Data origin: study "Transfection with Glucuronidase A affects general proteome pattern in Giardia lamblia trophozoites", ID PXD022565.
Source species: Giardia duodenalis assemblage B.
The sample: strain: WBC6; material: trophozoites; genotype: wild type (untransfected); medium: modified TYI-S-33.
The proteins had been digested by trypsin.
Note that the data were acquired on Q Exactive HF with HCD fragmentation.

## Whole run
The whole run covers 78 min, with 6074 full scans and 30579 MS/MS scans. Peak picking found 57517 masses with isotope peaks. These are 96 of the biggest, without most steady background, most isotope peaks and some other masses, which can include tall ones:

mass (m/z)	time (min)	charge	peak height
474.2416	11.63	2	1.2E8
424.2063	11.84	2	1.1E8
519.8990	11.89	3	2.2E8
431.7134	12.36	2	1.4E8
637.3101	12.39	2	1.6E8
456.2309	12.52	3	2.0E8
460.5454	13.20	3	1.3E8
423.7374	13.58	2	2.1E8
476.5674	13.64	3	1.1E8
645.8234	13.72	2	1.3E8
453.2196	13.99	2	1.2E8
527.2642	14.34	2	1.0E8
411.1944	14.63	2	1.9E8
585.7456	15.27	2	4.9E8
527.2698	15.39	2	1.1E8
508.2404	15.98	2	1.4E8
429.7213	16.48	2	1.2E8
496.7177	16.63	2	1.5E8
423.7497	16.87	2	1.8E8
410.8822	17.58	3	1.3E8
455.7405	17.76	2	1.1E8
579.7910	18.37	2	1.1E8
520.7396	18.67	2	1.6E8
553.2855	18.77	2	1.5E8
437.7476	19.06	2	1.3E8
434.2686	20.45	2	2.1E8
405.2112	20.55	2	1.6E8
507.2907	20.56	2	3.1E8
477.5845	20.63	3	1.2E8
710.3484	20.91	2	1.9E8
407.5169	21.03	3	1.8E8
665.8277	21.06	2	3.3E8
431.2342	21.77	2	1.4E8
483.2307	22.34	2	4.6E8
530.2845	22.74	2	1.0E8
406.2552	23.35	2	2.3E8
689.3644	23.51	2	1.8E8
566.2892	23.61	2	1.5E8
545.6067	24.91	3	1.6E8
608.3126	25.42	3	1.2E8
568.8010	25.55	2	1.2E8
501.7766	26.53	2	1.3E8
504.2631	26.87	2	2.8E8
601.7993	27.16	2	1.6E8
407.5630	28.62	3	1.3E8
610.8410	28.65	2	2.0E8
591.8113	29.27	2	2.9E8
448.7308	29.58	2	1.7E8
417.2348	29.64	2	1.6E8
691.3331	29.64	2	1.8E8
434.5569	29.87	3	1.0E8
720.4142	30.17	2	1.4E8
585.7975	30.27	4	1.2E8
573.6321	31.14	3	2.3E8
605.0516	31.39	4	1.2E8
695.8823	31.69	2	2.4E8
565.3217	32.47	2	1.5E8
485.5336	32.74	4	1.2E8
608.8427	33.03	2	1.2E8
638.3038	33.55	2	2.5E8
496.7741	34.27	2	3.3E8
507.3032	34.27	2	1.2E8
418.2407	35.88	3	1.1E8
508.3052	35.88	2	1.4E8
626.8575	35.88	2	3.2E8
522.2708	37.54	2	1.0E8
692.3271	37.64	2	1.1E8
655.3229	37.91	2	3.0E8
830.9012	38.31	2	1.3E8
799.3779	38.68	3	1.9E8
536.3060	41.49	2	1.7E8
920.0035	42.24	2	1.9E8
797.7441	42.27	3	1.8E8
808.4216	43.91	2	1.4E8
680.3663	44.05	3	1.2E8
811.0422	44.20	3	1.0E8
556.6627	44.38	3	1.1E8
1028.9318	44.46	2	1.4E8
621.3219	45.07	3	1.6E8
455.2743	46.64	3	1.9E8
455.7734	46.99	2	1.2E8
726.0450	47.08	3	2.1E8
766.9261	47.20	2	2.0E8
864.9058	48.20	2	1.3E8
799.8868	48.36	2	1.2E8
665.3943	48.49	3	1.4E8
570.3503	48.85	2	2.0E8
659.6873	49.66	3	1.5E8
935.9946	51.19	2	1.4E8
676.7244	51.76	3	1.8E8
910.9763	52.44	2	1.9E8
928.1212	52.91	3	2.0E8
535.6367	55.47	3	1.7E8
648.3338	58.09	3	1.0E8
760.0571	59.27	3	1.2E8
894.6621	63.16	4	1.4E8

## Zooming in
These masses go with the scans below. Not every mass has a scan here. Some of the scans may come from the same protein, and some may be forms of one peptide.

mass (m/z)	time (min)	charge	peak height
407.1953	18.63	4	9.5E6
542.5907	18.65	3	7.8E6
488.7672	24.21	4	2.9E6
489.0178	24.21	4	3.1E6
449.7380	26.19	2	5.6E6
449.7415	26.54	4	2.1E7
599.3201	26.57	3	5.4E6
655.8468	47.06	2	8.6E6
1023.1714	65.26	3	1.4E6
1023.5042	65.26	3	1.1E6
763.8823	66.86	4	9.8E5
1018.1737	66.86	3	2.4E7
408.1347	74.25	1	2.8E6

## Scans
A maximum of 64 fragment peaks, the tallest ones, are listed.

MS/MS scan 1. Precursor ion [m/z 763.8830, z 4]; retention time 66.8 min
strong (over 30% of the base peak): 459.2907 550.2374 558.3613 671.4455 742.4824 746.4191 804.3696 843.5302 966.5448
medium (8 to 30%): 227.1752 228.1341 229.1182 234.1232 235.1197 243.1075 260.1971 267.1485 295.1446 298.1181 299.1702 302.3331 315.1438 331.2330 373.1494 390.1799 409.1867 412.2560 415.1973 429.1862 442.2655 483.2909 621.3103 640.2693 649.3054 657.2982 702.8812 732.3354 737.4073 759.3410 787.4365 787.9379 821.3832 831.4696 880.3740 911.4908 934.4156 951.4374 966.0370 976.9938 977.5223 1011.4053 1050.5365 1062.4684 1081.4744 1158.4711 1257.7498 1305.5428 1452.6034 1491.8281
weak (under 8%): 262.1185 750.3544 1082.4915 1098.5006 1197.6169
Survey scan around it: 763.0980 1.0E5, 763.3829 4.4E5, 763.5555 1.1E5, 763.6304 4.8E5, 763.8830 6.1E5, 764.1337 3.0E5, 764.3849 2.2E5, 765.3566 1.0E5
Leading candidate: DLWQNFFFMC[+57.0215]GIPHGSGNVTAIVQALK isolated at M+2 99%
Annotated peaks:
y7	742.4824
y6	671.4455
y5	558.3613
y8	843.5302
y15^2	746.4191
b6	804.3696
int PHGSGN	550.2374
y4	459.2907
int WQ	315.1438
y3	331.2330
b3	415.1973
y18^2	911.4908
int PH	235.1197
y15	1491.8281
int VQA	299.1702
b7	951.4374
b2	229.1182
int AIVQ	412.2560
b7-17	934.4156
b5	657.2982
int FF-28	267.1485
y15-18^2	737.4073
int FF	295.1446
y2	260.1971
y17^2	831.4696
int VQ	228.1341
b8-17	1081.4744
b5-17	640.2693
y4-17	442.2655
int NFF	409.1867
int QN	243.1075
int NF-28	234.1232
int WQN	429.1862
y20^2	1050.5365
int QNF	390.1799
y22^2	1197.6169
int NF	262.1185
b8	1098.5006

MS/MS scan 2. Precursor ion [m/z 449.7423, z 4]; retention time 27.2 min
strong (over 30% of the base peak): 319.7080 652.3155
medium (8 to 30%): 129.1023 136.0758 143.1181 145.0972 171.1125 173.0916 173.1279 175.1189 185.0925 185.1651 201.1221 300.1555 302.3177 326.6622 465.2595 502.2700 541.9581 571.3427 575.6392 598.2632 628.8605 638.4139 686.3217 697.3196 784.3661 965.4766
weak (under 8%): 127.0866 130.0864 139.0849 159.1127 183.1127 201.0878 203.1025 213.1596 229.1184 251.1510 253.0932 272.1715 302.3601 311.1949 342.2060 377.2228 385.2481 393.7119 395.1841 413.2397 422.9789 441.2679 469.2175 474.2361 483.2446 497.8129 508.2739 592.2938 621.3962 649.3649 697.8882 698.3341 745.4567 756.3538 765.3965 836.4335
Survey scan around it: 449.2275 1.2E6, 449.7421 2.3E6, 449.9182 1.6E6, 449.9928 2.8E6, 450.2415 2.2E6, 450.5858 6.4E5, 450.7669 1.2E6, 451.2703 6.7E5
Leading candidate: ATTEHDFLKDPIRPR 99%
Annotated peaks:
y5^2	319.7080
y11^3	465.2595
y13^3	541.9581
y10^2	628.8605
y9^2	571.3427
y5	638.4139
a2	145.0972
y14^3	575.6392
y1	175.1189
b2	173.0916
y7^2	441.2679
y8^2	497.8129
y5-17^2	311.1949
y6^2	377.2228
y12^3	508.2739
y2	272.1715

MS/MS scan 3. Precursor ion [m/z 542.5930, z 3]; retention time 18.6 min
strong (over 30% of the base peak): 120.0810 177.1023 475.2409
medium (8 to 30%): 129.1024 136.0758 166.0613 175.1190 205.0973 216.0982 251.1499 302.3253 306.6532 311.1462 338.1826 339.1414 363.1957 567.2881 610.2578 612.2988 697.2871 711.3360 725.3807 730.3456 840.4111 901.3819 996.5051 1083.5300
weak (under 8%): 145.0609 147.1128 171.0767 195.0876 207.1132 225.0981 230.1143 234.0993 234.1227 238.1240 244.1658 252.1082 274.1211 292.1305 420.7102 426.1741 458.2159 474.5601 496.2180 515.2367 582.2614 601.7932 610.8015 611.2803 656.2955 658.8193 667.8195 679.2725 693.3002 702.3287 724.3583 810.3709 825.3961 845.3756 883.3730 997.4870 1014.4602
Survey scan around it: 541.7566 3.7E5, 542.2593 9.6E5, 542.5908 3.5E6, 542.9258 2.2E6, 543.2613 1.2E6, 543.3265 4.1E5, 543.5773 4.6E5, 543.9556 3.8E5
Leading candidate: GFSGGHSGVDIHHYR 99%
Annotated peaks:
a2	177.1023
immonium F	120.0810
y3	475.2409
y5^2	363.1957
y1	175.1190
y4^2	306.6532
y4	612.2988
y13^2	711.3360
b2	205.0973
y2	338.1826
y9	1083.5300
y8	996.5051
b10	901.3819
immonium Y	136.0758
y5	725.3807
int SGGH	339.1414
y6	840.4111
int IH	251.1499
y10^2	610.8015
y12^2	667.8195
y13-18^2	702.3287
y3^2	238.1240
int SG	145.0609
int GH	195.0876
int HS	225.0981
y3-17	458.2159
int GGH	252.1082
b11	1014.4602
b10-18	883.3730
y13^3	474.5601
y6^2	420.7102
b3	292.1305
b3-18	274.1211
y10-18^2	601.7932
y12-18^2	658.8193

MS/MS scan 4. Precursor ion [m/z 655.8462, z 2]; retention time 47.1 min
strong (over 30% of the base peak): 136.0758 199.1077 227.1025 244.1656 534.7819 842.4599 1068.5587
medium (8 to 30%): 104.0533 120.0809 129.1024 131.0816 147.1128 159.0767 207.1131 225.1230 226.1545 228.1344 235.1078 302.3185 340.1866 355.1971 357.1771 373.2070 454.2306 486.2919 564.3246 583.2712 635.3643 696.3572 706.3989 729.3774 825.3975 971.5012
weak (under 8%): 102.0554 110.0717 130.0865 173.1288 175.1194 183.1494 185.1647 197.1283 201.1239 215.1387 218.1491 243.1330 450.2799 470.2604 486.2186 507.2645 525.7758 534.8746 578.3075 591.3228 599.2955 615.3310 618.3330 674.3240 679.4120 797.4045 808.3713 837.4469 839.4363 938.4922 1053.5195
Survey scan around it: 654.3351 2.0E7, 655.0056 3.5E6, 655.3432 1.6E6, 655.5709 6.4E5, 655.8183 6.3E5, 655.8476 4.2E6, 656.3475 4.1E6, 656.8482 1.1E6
Leading candidate: [+42.0106]-SLPELNELEPK 99%
Annotated peaks:
y9^2	534.7819
y2	244.1656
int PE	227.1025
y9	1068.5587
y7	842.4599
int PE-28	199.1077
y1-18	129.1024
y8	971.5012
b2-18	225.1230
b3	340.1866
y6	729.3774
y3-18	355.1971
b7	825.3975
y1	147.1128
int PELNE	583.2712
y2-18	226.1545
int ELN	357.1771
y4	486.2919
y3	373.2070
b6	696.3572
int LN	228.1344
int PELN	454.2306
b7-17	808.3713
y5	615.3310
int ELNE	486.2186
y9-18^2	525.7758
y1-17	130.0865
b2	243.1330
a1	102.0554
b8	938.4922
a2	215.1387
y10^2	591.3228
a7	797.4045
int LNEL	470.2604

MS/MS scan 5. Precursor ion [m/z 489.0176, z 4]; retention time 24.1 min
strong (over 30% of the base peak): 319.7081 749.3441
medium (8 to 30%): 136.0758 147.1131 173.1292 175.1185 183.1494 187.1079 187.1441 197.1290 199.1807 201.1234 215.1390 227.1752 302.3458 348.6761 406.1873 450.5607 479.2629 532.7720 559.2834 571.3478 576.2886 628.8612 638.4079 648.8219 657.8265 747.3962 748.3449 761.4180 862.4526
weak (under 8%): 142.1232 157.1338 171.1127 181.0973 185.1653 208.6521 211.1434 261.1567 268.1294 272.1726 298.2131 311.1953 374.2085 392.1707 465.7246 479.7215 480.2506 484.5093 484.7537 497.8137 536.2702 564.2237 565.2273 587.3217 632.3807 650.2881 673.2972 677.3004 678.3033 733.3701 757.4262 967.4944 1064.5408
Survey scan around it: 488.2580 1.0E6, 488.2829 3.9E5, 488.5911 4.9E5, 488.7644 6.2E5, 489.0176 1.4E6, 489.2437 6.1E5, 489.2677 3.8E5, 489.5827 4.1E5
Leading candidate: RATTEHDFLKDPIRPR isolated at M+1 99%
Annotated peaks:
y5^2	319.7081
b7^2	406.1873
b5	559.2834
y1	175.1185
b11-18^2	648.8219
y9^2	571.3478
y10^2	628.8612
b6^2	348.6761
b11^2	657.8265
y5	638.4079
b8^2	479.7215
y5-17^2	311.1953
y8^2	497.8137
parent-17^4	484.5093
y2	272.1726
b9^2	536.2702

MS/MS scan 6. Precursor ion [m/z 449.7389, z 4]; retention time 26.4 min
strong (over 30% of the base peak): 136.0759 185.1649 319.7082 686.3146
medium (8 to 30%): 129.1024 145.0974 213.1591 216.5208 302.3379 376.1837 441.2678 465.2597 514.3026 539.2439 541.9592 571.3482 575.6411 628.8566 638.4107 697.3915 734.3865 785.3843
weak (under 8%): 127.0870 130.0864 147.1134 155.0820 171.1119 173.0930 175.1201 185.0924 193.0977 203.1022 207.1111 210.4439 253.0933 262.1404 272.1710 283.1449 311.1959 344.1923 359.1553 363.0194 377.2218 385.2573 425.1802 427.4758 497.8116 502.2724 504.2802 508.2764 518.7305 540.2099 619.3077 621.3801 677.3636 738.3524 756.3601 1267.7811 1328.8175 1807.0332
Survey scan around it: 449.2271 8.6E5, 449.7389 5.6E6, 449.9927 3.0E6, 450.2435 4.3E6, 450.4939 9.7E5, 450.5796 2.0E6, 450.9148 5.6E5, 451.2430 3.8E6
Same precursor as scan 2. The peaks in common include scan 2's y7^2, y8^2, y9^2, y10^2, y11^3, y12^3, y13^3 and y14^3.
Leading candidate: ATTEHDFLKDPIRPR 90%
Annotated peaks:
y5^2	319.7082
y11^3	465.2597
y10^2	628.8566
y11^2	697.3915
y9^2	571.3482
a2	145.0974
y5	638.4107
y13^3	541.9592
y14^3	575.6411
y7^2	441.2678
y1	175.1201
int TT	203.1022
y2	272.1710
b2-18	155.0820
int HD	253.0933
y12^3	508.2764
y5-17^2	311.1959
b2	173.0930
int TT-18	185.0924
b11-18^2	619.3077
int DFLK	504.2802
y6^2	377.2218
y5-17	621.3801
y8^2	497.8116
Apparently also in the isolation window: LVFYNDK, 2+, precursor 449.74. Ions: y1 147.1134, b2 213.1591, y2 262.1404, y3 376.1837, y4 539.2439, y5 686.3146, y6 785.3843

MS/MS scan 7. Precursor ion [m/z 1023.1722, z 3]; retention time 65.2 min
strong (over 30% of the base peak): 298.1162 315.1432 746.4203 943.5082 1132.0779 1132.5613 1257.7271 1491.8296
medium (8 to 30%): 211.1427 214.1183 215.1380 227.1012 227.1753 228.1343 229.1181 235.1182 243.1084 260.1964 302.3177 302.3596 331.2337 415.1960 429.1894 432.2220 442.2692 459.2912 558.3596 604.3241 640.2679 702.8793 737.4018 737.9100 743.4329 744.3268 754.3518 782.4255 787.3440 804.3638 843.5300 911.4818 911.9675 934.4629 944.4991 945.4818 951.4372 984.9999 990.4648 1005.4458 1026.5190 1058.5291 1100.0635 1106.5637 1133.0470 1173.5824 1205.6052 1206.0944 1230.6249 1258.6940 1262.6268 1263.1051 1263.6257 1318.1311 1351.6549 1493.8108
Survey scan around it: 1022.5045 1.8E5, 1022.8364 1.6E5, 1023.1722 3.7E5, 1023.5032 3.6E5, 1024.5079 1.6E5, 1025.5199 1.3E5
Leading candidate: DLWQNFFFM[+15.9949]C[+57.0215]GIPHGSGNVTAIVQALK isolated at M+1 99%
Annotated peaks:
y15	1491.8296
y15^2	746.4203
int WQ	315.1432
y13	1257.7271
y21^2	1132.0779
y20^2	1058.5291
b3	415.1960
b2	229.1181
b6	804.3638
y5	558.3596
y15-17^2	737.9100
y15-18^2	737.4018
y2	260.1964
y18^2	911.4818
int PH	235.1182
y4	459.2912
y23^2	1262.6268
int VQ	228.1343
y19^2	984.9999
y8	843.5300
b5-17	640.2679
y24-17^2	1318.1311
y3	331.2337
y23-64^2	1230.6249
b6-17	787.3440
y22^2	1205.6052
int QN	243.1084
y4-17	442.2692
int IP	211.1427
int WQN	429.1894
int NV	214.1183
b7	951.4372

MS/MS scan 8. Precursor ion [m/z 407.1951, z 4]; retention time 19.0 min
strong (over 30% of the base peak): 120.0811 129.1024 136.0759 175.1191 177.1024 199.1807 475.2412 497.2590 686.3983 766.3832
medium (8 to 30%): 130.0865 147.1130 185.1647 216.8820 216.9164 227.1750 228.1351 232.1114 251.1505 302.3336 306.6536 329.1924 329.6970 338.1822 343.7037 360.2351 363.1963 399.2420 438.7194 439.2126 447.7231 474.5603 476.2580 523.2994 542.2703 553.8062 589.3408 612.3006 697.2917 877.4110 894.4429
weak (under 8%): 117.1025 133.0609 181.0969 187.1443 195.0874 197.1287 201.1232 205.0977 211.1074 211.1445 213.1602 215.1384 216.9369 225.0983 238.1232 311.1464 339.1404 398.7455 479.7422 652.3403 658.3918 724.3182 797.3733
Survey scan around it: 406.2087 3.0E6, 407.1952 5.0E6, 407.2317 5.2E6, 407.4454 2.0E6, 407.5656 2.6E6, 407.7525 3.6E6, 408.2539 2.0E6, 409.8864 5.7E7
Same neutral mass as scan 3, in a different charge state and at about the same time. Recurring here: that scan's y1, y2, y3, y3^2, y4, y4^2, y5^2 and y13^3.
Leading candidate: GFSGGHSGVDIHHYR 99%
Annotated peaks:
immonium F	120.0811
a2	177.1024
y3	475.2412
immonium Y	136.0759
y1	175.1191
y4^2	306.6536
y5^2	363.1963
y4	612.3006
y2	338.1822
y13^3	474.5603
y9^2	542.2703
int SGGH	339.1404
b2	205.0977
y3^2	238.1232
Apparently also in the isolation window: ILVQNEYGKR, 3+, precursor 407.23. Ions: b2 227.1750, y3 360.2351, y4 523.2994, y5 652.3403, y6 766.3832, y7 894.4429

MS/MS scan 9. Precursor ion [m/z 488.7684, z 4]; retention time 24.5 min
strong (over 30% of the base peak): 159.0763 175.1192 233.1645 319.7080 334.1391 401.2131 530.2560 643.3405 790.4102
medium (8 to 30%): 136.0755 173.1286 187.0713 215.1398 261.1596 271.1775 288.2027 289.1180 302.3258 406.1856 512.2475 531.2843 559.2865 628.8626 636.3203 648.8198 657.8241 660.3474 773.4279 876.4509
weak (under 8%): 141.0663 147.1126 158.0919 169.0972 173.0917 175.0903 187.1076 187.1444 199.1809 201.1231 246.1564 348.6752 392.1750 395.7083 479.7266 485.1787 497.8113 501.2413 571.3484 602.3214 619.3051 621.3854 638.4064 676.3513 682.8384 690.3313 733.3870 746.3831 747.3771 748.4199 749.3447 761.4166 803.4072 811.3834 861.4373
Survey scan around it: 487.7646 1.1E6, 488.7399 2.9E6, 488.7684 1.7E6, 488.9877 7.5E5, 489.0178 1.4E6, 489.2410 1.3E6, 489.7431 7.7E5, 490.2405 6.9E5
Compared with scan 2, this peptide measures about 156.10 Da heavier. Shared peaks include scan 2's y1, y5, y5^2, y8^2, y9^2 and y10^2.
Leading candidate: RATTEHDFLKDPIRPR 90%
Annotated peaks:
y5^2	319.7080
y1	175.1192
b7^2	406.1856
b5	559.2865
y4^2	271.1775
b11-18^2	648.8198
y10^2	628.8626
b11^2	657.8241
y9^2	571.3484
b8^2	479.7266
b6^2	348.6752
y5-17	621.3854
y8^2	497.8113
y5	638.4064
b7	811.3834
y1-17	158.0919

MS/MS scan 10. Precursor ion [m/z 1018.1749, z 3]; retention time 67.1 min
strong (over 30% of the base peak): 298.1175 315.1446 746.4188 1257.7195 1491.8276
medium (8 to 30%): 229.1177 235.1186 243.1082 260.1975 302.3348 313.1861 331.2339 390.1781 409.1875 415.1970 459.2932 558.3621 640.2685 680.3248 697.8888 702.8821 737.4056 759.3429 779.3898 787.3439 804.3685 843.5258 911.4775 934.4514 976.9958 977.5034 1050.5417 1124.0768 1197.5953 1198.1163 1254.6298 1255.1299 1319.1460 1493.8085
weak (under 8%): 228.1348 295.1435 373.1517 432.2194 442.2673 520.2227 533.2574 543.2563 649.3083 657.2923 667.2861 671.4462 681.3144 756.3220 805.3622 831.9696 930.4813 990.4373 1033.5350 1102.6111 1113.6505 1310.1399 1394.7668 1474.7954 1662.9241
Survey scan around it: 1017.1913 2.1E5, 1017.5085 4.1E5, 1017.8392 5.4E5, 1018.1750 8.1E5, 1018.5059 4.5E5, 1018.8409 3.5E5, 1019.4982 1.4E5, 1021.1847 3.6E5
Leading candidate: DLWQNFFFMC[+57.0215]GIPHGSGNVTAIVQALK isolated at M+2 99%
Annotated peaks:
y15	1491.8276
y15^2	746.4188
int WQ	315.1446
y13	1257.7195
y23^2+i	1255.1299
b3	415.1970
y20^2	1050.5417
int PH	235.1186
y21^2	1124.0768
y19^2+i	977.5034
y3	331.2339
y5	558.3621
b6	804.3685
b2	229.1177
y4	459.2932
y23^2	1254.6298
b5-17	640.2685
y14^2	697.8888
y15-18^2	737.4056
y18^2	911.4775
y22^2	1197.5953
int NFF	409.1875
y2	260.1975
int QN	243.1082
y8	843.5258
y19^2	976.9958
int QNF	390.1781
int QAL	313.1861
b6-17	787.3439
y11	1113.6505
b4	543.2563
y4-17	442.2673
y24-17^2	1310.1399
y14	1394.7668
b5	657.2923
y15-17	1474.7954
int VQ	228.1348
int FF	295.1435
y6	671.4462

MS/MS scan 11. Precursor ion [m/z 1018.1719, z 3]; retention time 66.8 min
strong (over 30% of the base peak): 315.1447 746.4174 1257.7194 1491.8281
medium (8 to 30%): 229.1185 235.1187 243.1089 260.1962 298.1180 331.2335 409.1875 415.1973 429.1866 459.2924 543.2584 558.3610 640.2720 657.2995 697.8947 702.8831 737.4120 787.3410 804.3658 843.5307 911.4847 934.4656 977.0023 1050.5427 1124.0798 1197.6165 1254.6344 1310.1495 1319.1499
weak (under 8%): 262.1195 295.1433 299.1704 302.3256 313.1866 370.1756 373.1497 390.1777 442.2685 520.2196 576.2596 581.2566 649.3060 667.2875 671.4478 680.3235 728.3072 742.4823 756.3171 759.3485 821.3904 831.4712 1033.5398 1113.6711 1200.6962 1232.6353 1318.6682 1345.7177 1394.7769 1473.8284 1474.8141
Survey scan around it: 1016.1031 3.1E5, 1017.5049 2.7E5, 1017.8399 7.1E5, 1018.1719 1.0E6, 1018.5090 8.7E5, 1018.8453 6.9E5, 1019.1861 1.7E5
Leading candidate: DLWQNFFFMC[+57.0215]GIPHGSGNVTAIVQALK isolated at M+2 99%
Annotated peaks:
y15	1491.8281
y15^2	746.4174
int WQ	315.1447
y13	1257.7194
y21^2	1124.0798
b3	415.1973
y23^2	1254.6344
y20^2	1050.5427
y5	558.3610
b6	804.3658
y4	459.2924
y3	331.2335
y18^2	911.4847
y15-18^2	737.4120
int PH	235.1187
y19^2	977.0023
y22^2	1197.6165
b2	229.1185
y8	843.5307
b5-17	640.2720
y2	260.1962
int QN	243.1089
b6-17	787.3410
b5	657.2995
y24-17^2	1310.1495
y14^2	697.8947
int WQN	429.1866
b4	543.2584
int NFF	409.1875
y12	1200.6962
y7	742.4823
int QNF	390.1777
y17^2	831.4712
y15-17	1474.8141
int QAL	313.1866
y11	1113.6711
y14	1394.7769
int NF	262.1195
y4-17	442.2685
y6	671.4478
int WQNF	576.2596
y24^2	1318.6682
int VQA	299.1704
int FF	295.1433
y15-18	1473.8284

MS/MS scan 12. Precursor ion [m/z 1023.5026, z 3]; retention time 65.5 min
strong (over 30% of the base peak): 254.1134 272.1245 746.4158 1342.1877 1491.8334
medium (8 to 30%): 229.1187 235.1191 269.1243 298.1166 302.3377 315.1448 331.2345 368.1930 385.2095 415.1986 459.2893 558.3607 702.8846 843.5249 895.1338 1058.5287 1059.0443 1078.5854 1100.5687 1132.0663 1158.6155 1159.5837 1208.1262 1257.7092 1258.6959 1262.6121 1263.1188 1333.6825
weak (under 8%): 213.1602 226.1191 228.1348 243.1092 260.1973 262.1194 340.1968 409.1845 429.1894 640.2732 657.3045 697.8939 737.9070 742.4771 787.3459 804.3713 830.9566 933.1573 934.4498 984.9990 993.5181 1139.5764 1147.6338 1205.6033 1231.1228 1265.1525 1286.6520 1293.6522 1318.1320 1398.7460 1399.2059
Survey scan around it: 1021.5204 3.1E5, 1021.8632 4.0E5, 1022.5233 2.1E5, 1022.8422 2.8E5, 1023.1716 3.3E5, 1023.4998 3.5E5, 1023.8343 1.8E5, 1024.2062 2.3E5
Leading candidate: DLWQNFFFM[+15.9949]C[+57.0215]GIPHGSGNVTAIVQALK isolated at M+2 95%
Annotated peaks:
y15	1491.8334
y15^2	746.4158
y13	1257.7092
y23^2+i	1263.1188
b3	415.1986
y4	459.2893
y5	558.3607
y21^2	1132.0663
b2	229.1187
y20^2	1058.5287
y23^2	1262.6121
y3	331.2345
y8	843.5249
y22^2	1205.6033
b5-17	640.2732
y2	260.1973
y14^2	697.8939
b6	804.3713
int NFF	409.1845
y19^2	984.9990
y24-17^2	1318.1320
b5	657.3045
int WQN	429.1894
b6-17	787.3459
y7	742.4771
y15-17^2	737.9070

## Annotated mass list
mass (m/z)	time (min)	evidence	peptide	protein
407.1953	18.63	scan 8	GFSGGHSGVDIHHYR	Aminoacyl-histidine dipeptidase (A0A132NM51)
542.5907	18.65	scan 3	GFSGGHSGVDIHHYR	Aminoacyl-histidine dipeptidase (A0A132NM51)
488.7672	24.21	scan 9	RATTEHDFLKDPIRPR	Aminoacyl-histidine dipeptidase (A0A132NM51)
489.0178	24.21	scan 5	RATTEHDFLKDPIRPR isolated at M+1	Aminoacyl-histidine dipeptidase (A0A132NM51)
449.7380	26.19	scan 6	ATTEHDFLKDPIRPR	Aminoacyl-histidine dipeptidase (A0A132NM51)
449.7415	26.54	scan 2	ATTEHDFLKDPIRPR	Aminoacyl-histidine dipeptidase (A0A132NM51)
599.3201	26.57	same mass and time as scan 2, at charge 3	ATTEHDFLKDPIRPR	Aminoacyl-histidine dipeptidase (A0A132NM51)
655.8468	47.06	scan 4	[+42.0106]-SLPELNELEPK	Aminoacyl-histidine dipeptidase (A0A132NM51)
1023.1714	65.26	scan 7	DLWQNFFFM[+15.9949]C[+57.0215]GIPHGSGNVTAIVQALK isolated at M+1	Aminoacyl-histidine dipeptidase (A0A132NM51)
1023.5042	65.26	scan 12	DLWQNFFFM[+15.9949]C[+57.0215]GIPHGSGNVTAIVQALK isolated at M+2	Aminoacyl-histidine dipeptidase (A0A132NM51)
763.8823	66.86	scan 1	DLWQNFFFMC[+57.0215]GIPHGSGNVTAIVQALK isolated at M+2	Aminoacyl-histidine dipeptidase (A0A132NM51)
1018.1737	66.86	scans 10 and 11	DLWQNFFFMC[+57.0215]GIPHGSGNVTAIVQALK isolated at M+2	Aminoacyl-histidine dipeptidase (A0A132NM51)
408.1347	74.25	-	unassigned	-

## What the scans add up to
- Scans 1, 2, 3, 4, 5, 6, 7, 8, 9, 10, 11 and 12: 5 peptides of Aminoacyl-histidine dipeptidase (QR46_4897, A0A132NM51). These scans cover residues 2-39, 87-102 and 219-233 of its 509 residues.